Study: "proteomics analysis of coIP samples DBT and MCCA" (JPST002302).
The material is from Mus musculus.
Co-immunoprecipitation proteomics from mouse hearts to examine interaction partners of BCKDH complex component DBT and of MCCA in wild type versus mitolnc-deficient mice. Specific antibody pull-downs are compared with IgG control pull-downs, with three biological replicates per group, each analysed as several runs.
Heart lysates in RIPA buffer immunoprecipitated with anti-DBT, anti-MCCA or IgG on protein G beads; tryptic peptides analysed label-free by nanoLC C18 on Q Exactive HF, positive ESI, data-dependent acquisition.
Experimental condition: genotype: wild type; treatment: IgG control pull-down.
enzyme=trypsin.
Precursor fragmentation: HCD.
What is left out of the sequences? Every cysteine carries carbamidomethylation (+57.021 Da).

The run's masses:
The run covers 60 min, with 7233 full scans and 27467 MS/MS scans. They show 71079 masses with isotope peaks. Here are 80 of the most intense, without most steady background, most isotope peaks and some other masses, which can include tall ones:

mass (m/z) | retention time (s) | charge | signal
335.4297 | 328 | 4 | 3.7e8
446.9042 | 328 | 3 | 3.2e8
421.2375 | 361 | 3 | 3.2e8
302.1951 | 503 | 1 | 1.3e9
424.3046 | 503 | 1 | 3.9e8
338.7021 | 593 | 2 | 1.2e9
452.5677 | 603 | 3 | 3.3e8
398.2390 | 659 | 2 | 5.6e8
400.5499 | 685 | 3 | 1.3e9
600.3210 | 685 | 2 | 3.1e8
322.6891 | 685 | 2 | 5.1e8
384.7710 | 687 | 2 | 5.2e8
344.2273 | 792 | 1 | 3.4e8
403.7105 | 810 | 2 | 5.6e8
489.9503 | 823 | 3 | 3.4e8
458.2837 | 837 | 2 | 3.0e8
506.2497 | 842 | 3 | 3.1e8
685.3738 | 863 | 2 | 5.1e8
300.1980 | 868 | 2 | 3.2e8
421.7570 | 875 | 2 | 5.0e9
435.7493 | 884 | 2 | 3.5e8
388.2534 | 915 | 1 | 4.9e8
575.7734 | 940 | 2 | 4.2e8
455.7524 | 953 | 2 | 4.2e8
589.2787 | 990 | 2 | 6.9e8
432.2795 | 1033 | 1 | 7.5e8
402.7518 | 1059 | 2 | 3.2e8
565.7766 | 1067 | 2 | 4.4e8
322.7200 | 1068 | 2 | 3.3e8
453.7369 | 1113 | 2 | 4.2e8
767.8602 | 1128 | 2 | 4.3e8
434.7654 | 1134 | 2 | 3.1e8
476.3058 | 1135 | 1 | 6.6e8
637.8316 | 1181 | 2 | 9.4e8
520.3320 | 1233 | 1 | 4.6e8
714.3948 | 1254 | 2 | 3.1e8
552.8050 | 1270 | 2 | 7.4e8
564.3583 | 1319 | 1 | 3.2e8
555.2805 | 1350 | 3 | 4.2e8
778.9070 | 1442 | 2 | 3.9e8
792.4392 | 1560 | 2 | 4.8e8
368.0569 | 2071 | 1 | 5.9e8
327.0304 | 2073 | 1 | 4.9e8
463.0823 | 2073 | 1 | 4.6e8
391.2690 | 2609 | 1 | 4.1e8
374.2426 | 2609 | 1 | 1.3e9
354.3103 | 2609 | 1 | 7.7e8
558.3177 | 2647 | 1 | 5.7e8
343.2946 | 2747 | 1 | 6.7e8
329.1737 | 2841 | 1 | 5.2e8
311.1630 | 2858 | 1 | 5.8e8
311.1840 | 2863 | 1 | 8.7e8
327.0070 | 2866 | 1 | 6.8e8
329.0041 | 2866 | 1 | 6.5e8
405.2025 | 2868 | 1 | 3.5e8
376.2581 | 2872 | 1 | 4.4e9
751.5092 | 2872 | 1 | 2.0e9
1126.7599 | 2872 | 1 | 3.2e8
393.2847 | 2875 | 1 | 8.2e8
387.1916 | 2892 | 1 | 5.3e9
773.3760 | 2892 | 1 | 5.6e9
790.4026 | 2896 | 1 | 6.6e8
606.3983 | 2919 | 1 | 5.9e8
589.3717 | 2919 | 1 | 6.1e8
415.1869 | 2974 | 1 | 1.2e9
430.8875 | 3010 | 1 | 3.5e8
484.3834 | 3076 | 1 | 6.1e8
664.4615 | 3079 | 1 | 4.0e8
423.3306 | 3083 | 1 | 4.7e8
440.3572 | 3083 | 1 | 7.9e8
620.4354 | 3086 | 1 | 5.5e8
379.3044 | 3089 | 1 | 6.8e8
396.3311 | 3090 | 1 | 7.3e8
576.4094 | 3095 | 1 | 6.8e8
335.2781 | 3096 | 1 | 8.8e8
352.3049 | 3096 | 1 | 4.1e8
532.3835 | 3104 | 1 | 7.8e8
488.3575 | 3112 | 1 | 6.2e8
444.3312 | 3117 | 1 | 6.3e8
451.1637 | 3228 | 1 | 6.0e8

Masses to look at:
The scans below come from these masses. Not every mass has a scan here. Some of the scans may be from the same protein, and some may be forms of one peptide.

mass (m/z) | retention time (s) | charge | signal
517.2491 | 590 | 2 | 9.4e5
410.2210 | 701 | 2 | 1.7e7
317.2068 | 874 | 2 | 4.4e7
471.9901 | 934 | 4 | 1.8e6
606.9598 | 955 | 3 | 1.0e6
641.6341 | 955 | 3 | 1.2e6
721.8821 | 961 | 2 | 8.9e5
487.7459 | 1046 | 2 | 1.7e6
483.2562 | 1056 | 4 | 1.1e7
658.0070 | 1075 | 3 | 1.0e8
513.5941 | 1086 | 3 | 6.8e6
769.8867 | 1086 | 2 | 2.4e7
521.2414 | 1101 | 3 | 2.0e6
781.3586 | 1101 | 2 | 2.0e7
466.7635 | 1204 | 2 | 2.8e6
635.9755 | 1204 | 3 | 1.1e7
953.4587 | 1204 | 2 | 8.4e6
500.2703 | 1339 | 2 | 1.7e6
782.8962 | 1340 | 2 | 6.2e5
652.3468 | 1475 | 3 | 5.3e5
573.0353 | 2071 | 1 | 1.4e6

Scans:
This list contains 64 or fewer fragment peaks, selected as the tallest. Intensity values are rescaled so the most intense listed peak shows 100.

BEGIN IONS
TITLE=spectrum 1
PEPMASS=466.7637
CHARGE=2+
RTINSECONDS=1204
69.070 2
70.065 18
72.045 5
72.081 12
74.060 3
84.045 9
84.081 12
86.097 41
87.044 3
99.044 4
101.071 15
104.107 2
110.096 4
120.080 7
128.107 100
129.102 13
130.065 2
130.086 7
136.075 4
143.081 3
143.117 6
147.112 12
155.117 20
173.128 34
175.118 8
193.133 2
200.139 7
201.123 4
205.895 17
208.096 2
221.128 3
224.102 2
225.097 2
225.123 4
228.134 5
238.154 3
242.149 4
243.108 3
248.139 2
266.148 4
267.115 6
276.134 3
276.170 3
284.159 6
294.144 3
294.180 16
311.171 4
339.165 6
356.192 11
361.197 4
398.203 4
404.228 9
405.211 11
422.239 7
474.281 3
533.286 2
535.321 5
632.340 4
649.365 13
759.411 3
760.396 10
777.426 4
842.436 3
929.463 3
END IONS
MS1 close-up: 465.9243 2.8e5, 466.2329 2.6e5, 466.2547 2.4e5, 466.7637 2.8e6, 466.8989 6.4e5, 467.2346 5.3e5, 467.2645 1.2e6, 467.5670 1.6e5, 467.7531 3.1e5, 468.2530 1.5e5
Interpreted peaks: 147.112 is y1, 294.180 is y2, 422.239 is y3, 535.321 is y4, 649.365 is y5, 777.426 is y6, 284.159 is b2, 398.203 is b3, 129.102 is y1-H2O, 130.086 is y1-NH3, 276.170 is y2-H2O, 404.228 is y3-H2O, 405.211 is y3-NH3, 632.340 is y5-NH3, 760.396 is y6-NH3, 266.148 is b2-H2O, 128.107 is a1, 200.139 is internal-NI-CO, 228.134 is internal-NI, 242.149 is internal-IQ, 243.108 is internal-QN, 248.139 is internal-QF-CO, 276.134 is internal-QF, 356.192 is internal-QNI, 84.045 is imm(Q-NH3), 84.081 is imm(K-NH3), 86.097 is imm(L/I), 101.071 is imm(Q), 120.080 is imm(F)
ID: (ac)-LQNIQFK
Match confidence: highly likely
Protein: Short-chain specific acyl-CoA dehydrogenase, mitochondrial (Acads, Q07417)

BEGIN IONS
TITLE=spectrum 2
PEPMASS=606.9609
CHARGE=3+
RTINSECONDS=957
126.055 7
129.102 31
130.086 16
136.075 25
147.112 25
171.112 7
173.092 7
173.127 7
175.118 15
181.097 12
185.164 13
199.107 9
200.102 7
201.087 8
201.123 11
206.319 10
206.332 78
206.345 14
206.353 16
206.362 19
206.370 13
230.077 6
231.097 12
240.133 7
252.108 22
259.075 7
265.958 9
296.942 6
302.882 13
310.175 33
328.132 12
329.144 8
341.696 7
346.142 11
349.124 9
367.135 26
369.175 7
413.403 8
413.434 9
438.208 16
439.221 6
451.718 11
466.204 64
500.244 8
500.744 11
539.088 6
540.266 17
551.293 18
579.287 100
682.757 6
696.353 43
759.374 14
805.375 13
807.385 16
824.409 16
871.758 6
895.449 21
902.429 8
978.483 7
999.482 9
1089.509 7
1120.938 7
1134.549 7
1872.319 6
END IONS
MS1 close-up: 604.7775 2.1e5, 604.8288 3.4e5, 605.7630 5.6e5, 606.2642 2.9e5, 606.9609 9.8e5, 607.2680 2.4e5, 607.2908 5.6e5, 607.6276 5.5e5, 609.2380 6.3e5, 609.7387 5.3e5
Interpreted peaks: 147.112 is y1, 310.175 is y2, 439.221 is y3, 540.266 is y4, 696.353 is y6, 824.409 is y7, 895.449 is y8, 252.108 is b2, 367.135 is b3, 466.204 is b4, 579.287 is b5, 129.102 is y1-H2O, 130.086 is y1-NH3, 807.385 is y7-NH3, 978.483 is y9-CH4SO, 349.124 is b3-H2O, 759.374 is b7-H2O, 438.208 is a4, 551.293 is a5, 171.112 is internal-PT-CO, 173.127 is internal-VT-CO, 181.097 is internal-PT-H2O, 199.107 is internal-PT, 200.102 is internal-AQ, 201.123 is internal-VT, 230.077 is internal-ND, 231.097 is internal-TE, 328.132 is internal-PTM(ox)-H2O, 329.144 is internal-NDV, 346.142 is internal-PTM(ox), 136.075 is imm(Y)
ID: HNDVIPTM(ox)AQGVTEYK
Match confidence: almost certain
Protein: [Pyruvate dehydrogenase (acetyl-transferring)] kinase isozyme 1, mitochondrial (Pdk1, Q8BFP9)

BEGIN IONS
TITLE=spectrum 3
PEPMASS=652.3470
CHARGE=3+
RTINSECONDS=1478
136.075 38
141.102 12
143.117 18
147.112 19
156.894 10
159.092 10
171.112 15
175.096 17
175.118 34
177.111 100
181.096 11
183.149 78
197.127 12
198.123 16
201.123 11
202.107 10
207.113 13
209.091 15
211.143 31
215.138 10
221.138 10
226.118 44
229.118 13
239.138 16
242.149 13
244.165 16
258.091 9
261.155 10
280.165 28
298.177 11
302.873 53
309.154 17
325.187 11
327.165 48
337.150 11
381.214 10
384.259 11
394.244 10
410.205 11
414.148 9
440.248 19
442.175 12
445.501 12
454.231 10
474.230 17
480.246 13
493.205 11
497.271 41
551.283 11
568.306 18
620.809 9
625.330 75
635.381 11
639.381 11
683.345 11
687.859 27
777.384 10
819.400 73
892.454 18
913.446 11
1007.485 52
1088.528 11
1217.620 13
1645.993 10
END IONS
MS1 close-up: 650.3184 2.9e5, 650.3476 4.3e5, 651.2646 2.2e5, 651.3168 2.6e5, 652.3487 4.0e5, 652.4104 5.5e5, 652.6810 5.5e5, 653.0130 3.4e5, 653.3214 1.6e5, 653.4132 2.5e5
Interpreted peaks: 147.112 is y1, 261.155 is y2, 819.400 is y7, 410.205 is y7++, 1007.485 is y9, 1217.620 is y11, 226.118 is b2, 327.165 is b3, 440.248 is b4, 497.271 is b5, 568.306 is b6, 625.330 is b7, 209.091 is b2-NH3, 309.154 is b3-H2O, 480.246 is b5-NH3, 551.283 is b6-NH3, 198.123 is a2, 242.149 is internal-LGA, 280.165 is internal-PIS-H2O, 298.177 is internal-PIS
ID: (+26)-QATLGAGLPISTPCTTVNK
Match confidence: highly likely
Protein: Acetyl-CoA acetyltransferase, mitochondrial (Acat1, Q8QZT1)

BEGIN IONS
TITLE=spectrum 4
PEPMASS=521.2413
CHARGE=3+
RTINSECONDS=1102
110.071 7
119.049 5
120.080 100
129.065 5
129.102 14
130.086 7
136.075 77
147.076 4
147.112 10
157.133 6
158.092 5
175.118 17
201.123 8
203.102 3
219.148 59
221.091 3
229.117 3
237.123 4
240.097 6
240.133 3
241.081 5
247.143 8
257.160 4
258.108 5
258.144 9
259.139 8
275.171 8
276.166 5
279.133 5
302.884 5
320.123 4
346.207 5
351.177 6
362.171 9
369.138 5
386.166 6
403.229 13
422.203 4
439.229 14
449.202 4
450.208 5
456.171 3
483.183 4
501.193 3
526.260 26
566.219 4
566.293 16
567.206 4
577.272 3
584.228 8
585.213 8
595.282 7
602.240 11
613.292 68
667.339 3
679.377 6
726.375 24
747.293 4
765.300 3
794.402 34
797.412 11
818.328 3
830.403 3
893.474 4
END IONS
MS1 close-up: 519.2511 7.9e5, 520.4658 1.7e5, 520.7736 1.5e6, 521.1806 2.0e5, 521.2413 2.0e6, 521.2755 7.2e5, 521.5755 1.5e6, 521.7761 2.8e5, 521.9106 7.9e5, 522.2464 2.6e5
Interpreted peaks: 175.118 is y1, 276.166 is y2, 439.229 is y3, 526.260 is y4, 613.292 is y5, 726.375 is y6, 797.412 is y7, 258.108 is b2, 386.166 is b3, 501.193 is b4, 602.240 is b5, 765.300 is b6, 158.092 is y1-NH3, 259.139 is y2-NH3, 422.203 is y3-NH3, 595.282 is y5-H2O, 240.097 is b2-H2O, 241.081 is b2-NH3, 369.138 is b3-NH3, 483.183 is b4-H2O, 584.228 is b5-H2O, 585.213 is b5-NH3, 747.293 is b6-H2O, 818.328 is b7-H2O, 201.123 is internal-LS, 136.075 is imm(Y)
ID: QEQDTYALSSYTR
Match confidence: almost certain
Protein: Acetyl-CoA acetyltransferase, mitochondrial (Acat1, Q8QZT1)

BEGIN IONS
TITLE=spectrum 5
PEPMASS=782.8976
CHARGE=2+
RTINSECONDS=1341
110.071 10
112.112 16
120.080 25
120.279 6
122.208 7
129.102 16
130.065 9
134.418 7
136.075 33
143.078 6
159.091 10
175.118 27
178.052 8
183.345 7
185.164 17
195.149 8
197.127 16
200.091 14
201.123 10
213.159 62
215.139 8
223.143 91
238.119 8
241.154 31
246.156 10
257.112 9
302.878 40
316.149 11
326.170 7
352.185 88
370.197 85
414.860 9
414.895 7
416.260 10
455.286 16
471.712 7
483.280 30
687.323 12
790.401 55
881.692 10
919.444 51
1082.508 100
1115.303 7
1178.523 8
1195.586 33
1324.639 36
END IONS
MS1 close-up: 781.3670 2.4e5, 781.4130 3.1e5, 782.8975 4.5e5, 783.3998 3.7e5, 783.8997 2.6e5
Interpreted peaks: 175.118 is y1, 416.260 is y3, 790.401 is y7, 919.444 is y8, 1082.508 is y9, 1195.586 is y10, 1324.639 is y11, 241.154 is b2, 370.197 is b3, 483.280 is b4, 223.143 is b2-H2O, 352.185 is b3-H2O, 112.112 is a1, 213.159 is a2, 455.286 is a4, 136.075 is imm(Y)
ID: (+26)-ITEIYEGTSEIQR
Match confidence: highly likely
Protein: Short-chain specific acyl-CoA dehydrogenase, mitochondrial (Acads, Q07417)

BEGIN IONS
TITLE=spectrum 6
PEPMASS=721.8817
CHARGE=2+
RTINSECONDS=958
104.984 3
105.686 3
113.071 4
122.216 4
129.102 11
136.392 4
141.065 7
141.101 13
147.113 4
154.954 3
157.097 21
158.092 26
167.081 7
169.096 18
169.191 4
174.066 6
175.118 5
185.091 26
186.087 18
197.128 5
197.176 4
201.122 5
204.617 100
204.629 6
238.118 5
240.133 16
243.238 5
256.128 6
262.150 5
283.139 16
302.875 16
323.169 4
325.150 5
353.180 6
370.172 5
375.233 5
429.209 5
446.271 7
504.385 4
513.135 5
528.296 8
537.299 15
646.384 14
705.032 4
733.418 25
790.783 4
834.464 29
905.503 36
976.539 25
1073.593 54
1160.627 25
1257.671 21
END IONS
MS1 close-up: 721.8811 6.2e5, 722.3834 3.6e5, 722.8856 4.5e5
Interpreted peaks: 175.118 is y1, 262.150 is y2, 375.233 is y3, 446.271 is y4, 646.384 is y6, 733.418 is y7, 834.464 is y8, 905.503 is y9, 976.539 is y10, 1073.593 is y11, 537.299 is y11++, 1160.627 is y12, 1257.671 is y13, 186.087 is b2, 283.139 is b3, 370.172 is b4, 528.296 is y11-H2O++, 158.092 is a2, 141.101 is internal-AP-CO, 157.097 is internal-PS-CO, 167.081 is internal-PS-H2O, 169.096 is internal-AP, 185.091 is internal-PS, 201.122 is internal-SL, 238.118 is internal-APS-H2O, 240.133 is internal-PAA, 256.128 is internal-APS, 353.180 is internal-APSP
ID: NAPSPAATSSLAISR
Match confidence: almost certain
Protein: L-2-hydroxyglutarate dehydrogenase, mitochondrial (L2hgdh, Q91YP0)

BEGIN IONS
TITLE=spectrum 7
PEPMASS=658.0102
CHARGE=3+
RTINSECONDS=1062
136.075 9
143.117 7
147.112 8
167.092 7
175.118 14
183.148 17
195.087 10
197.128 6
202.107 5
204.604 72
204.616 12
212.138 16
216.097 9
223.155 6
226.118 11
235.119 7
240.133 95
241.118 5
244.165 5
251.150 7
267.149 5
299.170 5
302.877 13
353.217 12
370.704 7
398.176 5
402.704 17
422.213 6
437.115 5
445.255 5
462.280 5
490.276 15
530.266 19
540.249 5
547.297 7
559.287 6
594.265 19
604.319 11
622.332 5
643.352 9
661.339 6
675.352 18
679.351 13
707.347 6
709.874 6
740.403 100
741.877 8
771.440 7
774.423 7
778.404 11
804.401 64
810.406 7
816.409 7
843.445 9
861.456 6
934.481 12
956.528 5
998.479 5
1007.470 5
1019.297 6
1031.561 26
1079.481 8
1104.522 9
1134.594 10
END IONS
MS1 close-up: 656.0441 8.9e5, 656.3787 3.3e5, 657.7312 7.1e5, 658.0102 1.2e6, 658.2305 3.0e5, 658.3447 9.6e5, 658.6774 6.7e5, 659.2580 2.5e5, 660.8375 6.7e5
Interpreted peaks: 175.118 is y1, 594.265 is y6, 707.347 is y7, 804.401 is y8, 402.704 is y8++, 998.479 is y10, 741.877 is y16++, 810.406 is y17++, 240.133 is b2, 353.217 is b3, 490.276 is b4, 547.297 is b5, 604.319 is b6, 675.352 is b7, 774.423 is b8, 861.456 is b9, 1031.561 is b11, 643.352 is y7-CH4SO, 740.403 is y8-CH4SO, 370.704 is y8-CH4SO++, 934.481 is y10-CH4SO, 1134.594 is y12-CH4SO, 778.404 is y17-CH4SO++, 530.266 is b5-NH3, 843.445 is b9-H2O, 956.528 is b10-H2O, 709.874 is b15-NH3++, 212.138 is a2, 462.280 is a4, 167.092 is internal-HG-CO, 195.087 is internal-HG, 216.097 is internal-SGA, 223.155 is internal-IH-CO, 235.119 is internal-HP, 251.150 is internal-IH, 422.213 is internal-NIHG
ID: (+26)-VNIHGGAVSLGHPIGM(ox)SGAR
Match confidence: highly likely
Protein: Acetyl-CoA acetyltransferase, mitochondrial (Acat1, Q8QZT1)

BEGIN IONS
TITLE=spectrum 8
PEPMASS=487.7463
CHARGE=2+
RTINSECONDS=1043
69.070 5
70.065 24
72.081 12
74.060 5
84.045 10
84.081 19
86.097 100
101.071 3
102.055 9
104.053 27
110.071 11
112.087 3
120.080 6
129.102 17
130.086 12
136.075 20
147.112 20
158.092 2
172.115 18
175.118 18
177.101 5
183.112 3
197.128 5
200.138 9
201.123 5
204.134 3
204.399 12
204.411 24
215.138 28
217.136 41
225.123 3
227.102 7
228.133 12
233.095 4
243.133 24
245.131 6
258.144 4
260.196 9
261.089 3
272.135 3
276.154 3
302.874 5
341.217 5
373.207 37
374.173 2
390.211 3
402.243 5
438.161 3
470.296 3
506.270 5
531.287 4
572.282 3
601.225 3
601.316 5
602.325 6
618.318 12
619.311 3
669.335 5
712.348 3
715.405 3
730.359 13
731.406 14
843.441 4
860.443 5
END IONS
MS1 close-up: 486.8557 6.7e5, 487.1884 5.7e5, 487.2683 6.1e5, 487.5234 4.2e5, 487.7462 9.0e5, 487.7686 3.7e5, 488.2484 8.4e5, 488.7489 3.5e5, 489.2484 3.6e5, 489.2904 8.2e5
Interpreted peaks: 147.112 is y1, 276.154 is y2, 373.207 is y3, 601.316 is y5, 730.359 is y6, 843.441 is y7, 245.131 is b2, 374.173 is b3, 129.102 is y1-H2O, 130.086 is y1-NH3, 258.144 is y2-H2O, 712.348 is y6-H2O, 217.136 is a2, 215.138 is internal-LE-CO, 225.123 is internal-LE-H2O, 227.102 is internal-PQ(deam), 243.133 is internal-LE, 70.065 is imm(P), 84.045 is imm(E-H2O), 84.081 is imm(K-NH3), 86.097 is imm(L/I), 102.055 is imm(E), 104.053 is imm(M)
ID: MLEIDPQ(deam)K
Match confidence: almost certain
Protein: Acetyl-CoA acetyltransferase, mitochondrial (Acat1, Q8QZT1)

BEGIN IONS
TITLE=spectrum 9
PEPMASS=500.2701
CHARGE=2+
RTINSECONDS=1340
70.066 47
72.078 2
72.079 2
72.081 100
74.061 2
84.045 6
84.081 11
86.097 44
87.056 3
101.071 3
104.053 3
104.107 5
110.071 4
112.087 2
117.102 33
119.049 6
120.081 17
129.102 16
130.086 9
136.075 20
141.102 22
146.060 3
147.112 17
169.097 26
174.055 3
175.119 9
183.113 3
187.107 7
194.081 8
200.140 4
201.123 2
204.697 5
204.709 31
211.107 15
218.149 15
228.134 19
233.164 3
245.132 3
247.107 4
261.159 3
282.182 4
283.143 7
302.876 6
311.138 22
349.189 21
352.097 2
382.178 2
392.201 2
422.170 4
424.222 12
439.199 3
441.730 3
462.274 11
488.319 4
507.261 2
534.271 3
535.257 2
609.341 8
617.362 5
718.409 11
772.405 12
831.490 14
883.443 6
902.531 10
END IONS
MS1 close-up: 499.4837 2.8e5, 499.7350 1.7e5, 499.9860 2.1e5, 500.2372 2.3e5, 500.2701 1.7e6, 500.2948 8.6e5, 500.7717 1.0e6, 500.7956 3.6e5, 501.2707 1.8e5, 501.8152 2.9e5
Interpreted peaks: 147.112 is y1, 218.149 is y2, 349.189 is y3, 462.274 is y4, 609.341 is y5, 772.405 is y6, 228.134 is b2, 129.102 is y1-H2O, 130.086 is y1-NH3, 201.123 is y2-NH3, 883.443 is y7-NH3, 211.107 is b2-NH3, 200.140 is a2, 233.164 is internal-FI-CO, 245.132 is internal-IM, 261.159 is internal-FI, 283.143 is internal-YF-CO, 311.138 is internal-YF, 392.201 is internal-FIM, 424.222 is internal-YFI, 439.199 is internal-QYF, 72.081 is imm(V), 84.045 is imm(Q-NH3), 84.081 is imm(K-NH3), 86.097 is imm(L/I), 101.071 is imm(Q), 104.053 is imm(M), 120.081 is imm(F), 136.075 is imm(Y)
ID: VQYFIMAK
Match confidence: almost certain
Protein: Laforin (Epm2a, Q9WUA5)

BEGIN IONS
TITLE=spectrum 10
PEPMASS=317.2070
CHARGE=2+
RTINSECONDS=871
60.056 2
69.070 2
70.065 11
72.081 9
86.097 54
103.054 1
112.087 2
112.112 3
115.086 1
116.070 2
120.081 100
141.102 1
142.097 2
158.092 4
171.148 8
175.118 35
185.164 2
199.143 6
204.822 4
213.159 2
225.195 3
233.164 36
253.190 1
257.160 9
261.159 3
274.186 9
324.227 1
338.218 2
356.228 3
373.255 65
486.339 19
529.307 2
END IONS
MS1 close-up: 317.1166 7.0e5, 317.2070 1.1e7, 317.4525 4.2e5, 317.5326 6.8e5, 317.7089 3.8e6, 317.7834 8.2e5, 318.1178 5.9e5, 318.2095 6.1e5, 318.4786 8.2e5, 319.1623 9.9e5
Interpreted peaks: no assignments
ID: unidentified

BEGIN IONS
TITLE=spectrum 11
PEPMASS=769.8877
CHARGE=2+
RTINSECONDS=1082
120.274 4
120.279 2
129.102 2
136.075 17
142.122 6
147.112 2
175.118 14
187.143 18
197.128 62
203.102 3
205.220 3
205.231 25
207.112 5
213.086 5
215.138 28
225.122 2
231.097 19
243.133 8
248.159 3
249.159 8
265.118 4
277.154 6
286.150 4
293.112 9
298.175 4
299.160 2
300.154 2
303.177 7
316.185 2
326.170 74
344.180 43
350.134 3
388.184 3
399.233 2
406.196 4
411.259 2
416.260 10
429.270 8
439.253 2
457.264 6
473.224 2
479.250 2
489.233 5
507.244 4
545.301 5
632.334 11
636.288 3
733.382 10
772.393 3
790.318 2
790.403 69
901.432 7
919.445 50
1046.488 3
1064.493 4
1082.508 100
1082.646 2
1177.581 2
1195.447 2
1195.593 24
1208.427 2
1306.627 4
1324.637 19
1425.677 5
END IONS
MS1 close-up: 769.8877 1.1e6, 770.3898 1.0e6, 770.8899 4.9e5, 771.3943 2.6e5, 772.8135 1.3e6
Relative to scan 5, the neutral mass is about 26.02 Da lighter. Shared peaks include that scan's y1, y3, y7, y8, y9, y10 and y11. Shifted by that mass: scan 5's b2 to 215.138, b3 to 344.180, b4 to 457.264.
Interpreted peaks: 175.118 is y1, 303.177 is y2, 416.260 is y3, 545.301 is y4, 632.334 is y5, 733.382 is y6, 790.403 is y7, 919.445 is y8, 1082.508 is y9, 1195.593 is y10, 1324.637 is y11, 1425.677 is y12, 215.138 is b2, 344.180 is b3, 457.264 is b4, 286.150 is y2-NH3, 399.233 is y3-NH3, 772.393 is y7-H2O, 901.432 is y8-H2O, 1064.493 is y9-H2O, 1177.581 is y10-H2O, 1306.627 is y11-H2O, 197.128 is b2-H2O, 326.170 is b3-H2O, 439.253 is b4-H2O, 187.143 is a2, 316.185 is a3, 429.270 is a4, 203.102 is internal-TE-CO, 213.086 is internal-TE-H2O, 225.122 is internal-EI-H2O, 231.097 is internal-TE, 243.133 is internal-EI, 249.159 is internal-IY-CO, 265.118 is internal-YE-CO, 277.154 is internal-IY, 293.112 is internal-YE, 350.134 is internal-YEG, 388.184 is internal-EIY-H2O, 406.196 is internal-EIY, 507.244 is internal-TEIY, 136.075 is imm(Y)
ID: ITEIYEGTSEIQR
Match confidence: almost certain
Protein: Short-chain specific acyl-CoA dehydrogenase, mitochondrial (Acads, Q07417)

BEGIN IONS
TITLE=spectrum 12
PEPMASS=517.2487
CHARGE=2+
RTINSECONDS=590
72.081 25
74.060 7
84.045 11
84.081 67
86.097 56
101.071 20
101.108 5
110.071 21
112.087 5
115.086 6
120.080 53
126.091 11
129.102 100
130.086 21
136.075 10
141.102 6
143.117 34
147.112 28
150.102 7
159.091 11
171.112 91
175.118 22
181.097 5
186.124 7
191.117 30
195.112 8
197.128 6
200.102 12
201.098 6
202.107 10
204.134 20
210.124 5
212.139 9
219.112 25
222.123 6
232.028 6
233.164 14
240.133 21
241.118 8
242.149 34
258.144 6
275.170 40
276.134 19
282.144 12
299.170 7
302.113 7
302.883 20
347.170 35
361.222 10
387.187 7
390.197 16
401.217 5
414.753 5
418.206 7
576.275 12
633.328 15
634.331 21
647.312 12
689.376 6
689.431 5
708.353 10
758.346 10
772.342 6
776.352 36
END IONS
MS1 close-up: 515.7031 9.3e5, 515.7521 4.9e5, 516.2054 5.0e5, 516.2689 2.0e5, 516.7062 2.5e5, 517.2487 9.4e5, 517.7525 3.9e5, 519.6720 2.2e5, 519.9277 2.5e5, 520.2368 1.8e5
Interpreted peaks: 147.112 is y1, 204.134 is y2, 275.170 is y3, 390.197 is y4, 576.275 is y5, 647.312 is y6, 776.352 is y7, 258.144 is b2, 387.187 is b3, 129.102 is y1-H2O, 130.086 is y1-NH3, 186.124 is y2-H2O, 758.346 is y7-H2O, 240.133 is b2-H2O, 241.118 is b2-NH3, 84.045 is imm(E-H2O), 84.081 is imm(K-NH3), 101.108 is imm(K), 159.091 is imm(W)
ID: (ac)-SKEAWDAGK
Match confidence: highly likely
Protein: Acetyl-CoA acetyltransferase, mitochondrial (Acat1, Q8QZT1)

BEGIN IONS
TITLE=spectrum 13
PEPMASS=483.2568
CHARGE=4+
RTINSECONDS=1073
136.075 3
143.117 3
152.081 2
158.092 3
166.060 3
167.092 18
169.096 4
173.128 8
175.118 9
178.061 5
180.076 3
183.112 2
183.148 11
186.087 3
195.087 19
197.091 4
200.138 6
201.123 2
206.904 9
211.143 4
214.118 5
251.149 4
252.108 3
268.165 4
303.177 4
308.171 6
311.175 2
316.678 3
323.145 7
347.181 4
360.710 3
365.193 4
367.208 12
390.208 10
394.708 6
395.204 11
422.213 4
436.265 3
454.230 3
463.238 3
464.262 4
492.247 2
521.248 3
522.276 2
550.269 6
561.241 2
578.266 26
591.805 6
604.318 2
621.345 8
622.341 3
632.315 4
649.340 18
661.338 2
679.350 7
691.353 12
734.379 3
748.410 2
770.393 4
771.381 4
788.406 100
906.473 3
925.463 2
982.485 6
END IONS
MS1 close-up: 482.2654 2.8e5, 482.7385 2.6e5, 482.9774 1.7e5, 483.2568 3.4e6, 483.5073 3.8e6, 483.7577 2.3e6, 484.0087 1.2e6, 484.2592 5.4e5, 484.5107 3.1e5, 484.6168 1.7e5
Interpreted peaks: 175.118 is y1, 303.177 is y3, 390.208 is y4, 521.248 is y5, 578.266 is y6, 691.353 is y7, 788.406 is y8, 394.708 is y8++, 925.463 is y9, 463.238 is y9++, 982.485 is y10, 591.805 is y12++, 214.118 is b2, 464.262 is b4, 649.340 is b7, 748.410 is b8, 158.092 is y1-NH3, 561.241 is y6-NH3, 770.393 is y8-H2O, 771.381 is y8-NH3, 454.230 is y9-H2O++, 197.091 is b2-NH3, 632.315 is b7-NH3, 436.265 is a4, 621.345 is a7, 167.092 is internal-HG-CO, 173.128 is internal-SL-CO, 183.112 is internal-SL-H2O, 183.148 is internal-PI-CO, 186.087 is internal-GGA, 195.087 is internal-HG, 201.123 is internal-SL, 211.143 is internal-PI, 251.149 is internal-IH, 252.108 is internal-HGG, 268.165 is internal-PIG, 308.171 is internal-IHG, 323.145 is internal-HGGA, 365.193 is internal-NIH, 395.204 is internal-SLGH, 422.213 is internal-NIHG
ID: VNIHGGAVSLGHPIGMSGAR
Match confidence: almost certain
Protein: Acetyl-CoA acetyltransferase, mitochondrial (Acat1, Q8QZT1)

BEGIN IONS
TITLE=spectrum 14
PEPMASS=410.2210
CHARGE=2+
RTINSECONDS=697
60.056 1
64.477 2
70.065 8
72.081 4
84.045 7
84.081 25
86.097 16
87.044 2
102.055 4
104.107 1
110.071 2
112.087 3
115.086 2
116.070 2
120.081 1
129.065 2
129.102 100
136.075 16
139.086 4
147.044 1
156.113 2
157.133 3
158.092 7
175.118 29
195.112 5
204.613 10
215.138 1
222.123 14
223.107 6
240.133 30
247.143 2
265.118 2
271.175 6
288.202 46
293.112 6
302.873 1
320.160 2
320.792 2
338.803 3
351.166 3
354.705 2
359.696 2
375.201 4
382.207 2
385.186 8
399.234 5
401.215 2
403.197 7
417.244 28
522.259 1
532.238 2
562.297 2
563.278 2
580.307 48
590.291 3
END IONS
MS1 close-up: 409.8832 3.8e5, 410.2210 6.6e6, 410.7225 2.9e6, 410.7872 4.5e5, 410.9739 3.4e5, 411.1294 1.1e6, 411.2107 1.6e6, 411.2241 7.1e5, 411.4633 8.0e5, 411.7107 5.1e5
Interpreted peaks: 175.118 is y1, 288.202 is y2, 417.244 is y3, 580.307 is y4, 240.133 is b3, 403.197 is b4, 532.238 is b5, 158.092 is y1-NH3, 271.175 is y2-NH3, 399.234 is y3-H2O, 562.297 is y4-H2O, 563.278 is y4-NH3, 222.123 is b3-H2O, 385.186 is b4-H2O, 375.201 is a4, 401.215 is precursor-H2O++, 265.118 is internal-YE-CO, 293.112 is internal-YE, 70.065 is imm(P), 84.045 is imm(E-H2O), 86.097 is imm(L/I), 102.055 is imm(E), 112.087 is imm(R-NH3), 136.075 is imm(Y)
ID: APAYEIR
Match confidence: less likely
Not ruled out: APAEYIR, less likely
These differ by one swap of neighbours.

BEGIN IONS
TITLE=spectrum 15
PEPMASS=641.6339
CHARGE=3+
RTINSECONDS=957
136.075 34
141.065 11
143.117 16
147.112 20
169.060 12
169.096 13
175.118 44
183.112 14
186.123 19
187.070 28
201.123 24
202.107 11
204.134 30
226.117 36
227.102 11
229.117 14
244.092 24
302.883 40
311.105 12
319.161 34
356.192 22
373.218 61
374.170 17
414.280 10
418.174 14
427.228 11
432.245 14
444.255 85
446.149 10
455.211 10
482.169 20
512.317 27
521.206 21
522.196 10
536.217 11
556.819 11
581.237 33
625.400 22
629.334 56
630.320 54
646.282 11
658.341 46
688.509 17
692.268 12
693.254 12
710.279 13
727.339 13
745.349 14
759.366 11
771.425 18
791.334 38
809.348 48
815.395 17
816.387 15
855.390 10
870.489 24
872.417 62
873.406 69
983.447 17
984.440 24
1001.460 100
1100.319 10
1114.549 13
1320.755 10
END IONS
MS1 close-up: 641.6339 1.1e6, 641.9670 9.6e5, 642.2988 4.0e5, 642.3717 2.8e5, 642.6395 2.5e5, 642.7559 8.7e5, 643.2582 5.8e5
Interpreted peaks: 175.118 is y1, 373.218 is y3, 444.255 is y4, 630.320 is y6, 759.366 is y7, 816.387 is y8, 873.406 is y9, 1001.460 is y10, 1114.549 is y11, 229.117 is b2, 710.279 is b6, 809.348 is b7, 356.192 is y3-NH3, 427.228 is y4-NH3, 855.390 is y9-H2O, 983.447 is y10-H2O, 984.440 is y10-NH3, 374.170 is b3-H2O, 521.206 is b4-H2O, 646.282 is b6-CH4SO, 692.268 is b6-H2O, 693.254 is b6-NH3, 745.349 is b7-CH4SO, 791.334 is b7-H2O, 201.123 is a2, 169.060 is internal-GE-H2O, 169.096 is internal-AP, 187.070 is internal-GE, 244.092 is internal-GGE, 311.105 is internal-YM(ox), 418.174 is internal-M(ox)GNV, 482.169 is internal-YM(ox)GN, 136.075 is imm(Y)
ID: EVYM(ox)GNVIQGGEGQ(deam)APTR
Match confidence: highly likely
Protein: Acetyl-CoA acetyltransferase, mitochondrial (Acat1, Q8QZT1)

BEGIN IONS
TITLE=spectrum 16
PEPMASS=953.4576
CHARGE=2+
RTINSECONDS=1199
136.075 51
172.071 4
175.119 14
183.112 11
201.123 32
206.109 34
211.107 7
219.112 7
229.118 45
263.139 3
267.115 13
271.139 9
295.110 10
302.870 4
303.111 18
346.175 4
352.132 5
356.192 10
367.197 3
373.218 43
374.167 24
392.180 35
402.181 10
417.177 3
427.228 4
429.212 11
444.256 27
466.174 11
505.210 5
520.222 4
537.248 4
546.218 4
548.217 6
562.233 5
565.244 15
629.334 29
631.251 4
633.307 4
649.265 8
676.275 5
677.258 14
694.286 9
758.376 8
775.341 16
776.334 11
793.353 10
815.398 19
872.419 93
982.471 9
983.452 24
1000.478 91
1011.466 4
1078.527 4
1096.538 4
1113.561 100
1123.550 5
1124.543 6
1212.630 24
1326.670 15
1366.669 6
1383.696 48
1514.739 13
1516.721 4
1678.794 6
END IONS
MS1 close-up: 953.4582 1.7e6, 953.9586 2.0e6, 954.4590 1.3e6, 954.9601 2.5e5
Relative to scan 15, the neutral mass is about 16.98 Da lighter. Shared peaks include that scan's b2, y1, y3 and y4.
Interpreted peaks: 175.119 is y1, 373.218 is y3, 444.256 is y4, 629.334 is y6, 758.376 is y7, 815.398 is y8, 872.419 is y9, 1000.478 is y10, 1113.561 is y11, 1212.630 is y12, 1326.670 is y13, 1383.696 is y14, 1514.739 is y15, 229.118 is b2, 392.180 is b3, 694.286 is b6, 793.353 is b7, 356.192 is y3-NH3, 427.228 is y4-NH3, 982.471 is y10-H2O, 983.452 is y10-NH3, 1096.538 is y11-NH3, 1366.669 is y14-NH3, 211.107 is b2-H2O, 374.167 is b3-H2O, 505.210 is b4-H2O, 562.233 is b5-H2O, 676.275 is b6-H2O, 677.258 is b6-NH3, 775.341 is b7-H2O, 201.123 is a2, 172.071 is internal-GN, 263.139 is internal-VY, 267.115 is internal-YM-CO, 271.139 is internal-GNV, 295.110 is internal-YM, 303.111 is internal-MGN, 352.132 is internal-YMG, 402.181 is internal-MGNV, 466.174 is internal-YMGN, 136.075 is imm(Y)
ID: EVYMGNVIQGGEGQAPTR
Match confidence: almost certain
Protein: Acetyl-CoA acetyltransferase, mitochondrial (Acat1, Q8QZT1)

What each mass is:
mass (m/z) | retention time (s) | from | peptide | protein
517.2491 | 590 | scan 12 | (ac)-SKEAWDAGK | Acat1
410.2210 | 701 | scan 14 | APAYEIR (only a guess) | -
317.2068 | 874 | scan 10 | unassigned | -
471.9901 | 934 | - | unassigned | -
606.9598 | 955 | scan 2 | HNDVIPTM(ox)AQGVTEYK | Pdk1
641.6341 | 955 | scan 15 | EVYM(ox)GNVIQGGEGQ(deam)APTR | Acat1
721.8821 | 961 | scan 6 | NAPSPAATSSLAISR | L2hgdh
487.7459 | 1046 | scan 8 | MLEIDPQ(deam)K | Acat1
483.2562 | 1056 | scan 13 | VNIHGGAVSLGHPIGMSGAR | Acat1
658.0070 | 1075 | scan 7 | (+26)-VNIHGGAVSLGHPIGM(ox)SGAR | Acat1
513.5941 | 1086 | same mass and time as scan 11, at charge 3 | ITEIYEGTSEIQR | Acads
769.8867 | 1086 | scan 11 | ITEIYEGTSEIQR | Acads
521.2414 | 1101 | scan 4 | QEQDTYALSSYTR | Acat1
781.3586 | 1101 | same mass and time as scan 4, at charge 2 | QEQDTYALSSYTR | Acat1
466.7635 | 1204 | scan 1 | (ac)-LQNIQFK | Acads
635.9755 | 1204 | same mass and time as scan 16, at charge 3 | EVYMGNVIQGGEGQAPTR | Acat1
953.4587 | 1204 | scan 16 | EVYMGNVIQGGEGQAPTR | Acat1
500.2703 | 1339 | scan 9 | VQYFIMAK | Epm2a
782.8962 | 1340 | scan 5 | (+26)-ITEIYEGTSEIQR | Acads
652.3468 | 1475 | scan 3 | (+26)-QATLGAGLPISTPCTTVNK | Acat1
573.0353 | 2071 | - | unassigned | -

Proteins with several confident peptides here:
- Scans 1, 5 and 11: 2 peptides of Short-chain specific acyl-CoA dehydrogenase, mitochondrial (Acads, Q07417). These scans cover residues 307-313 and 387-399 of its 412 residues.
- Scans 3, 4, 7, 8, 12, 13, 15 and 16: 6 peptides of Acetyl-CoA acetyltransferase, mitochondrial (Acat1, Q8QZT1). These scans cover residues 85-121, 206-227 and 363-390 of its 424 residues.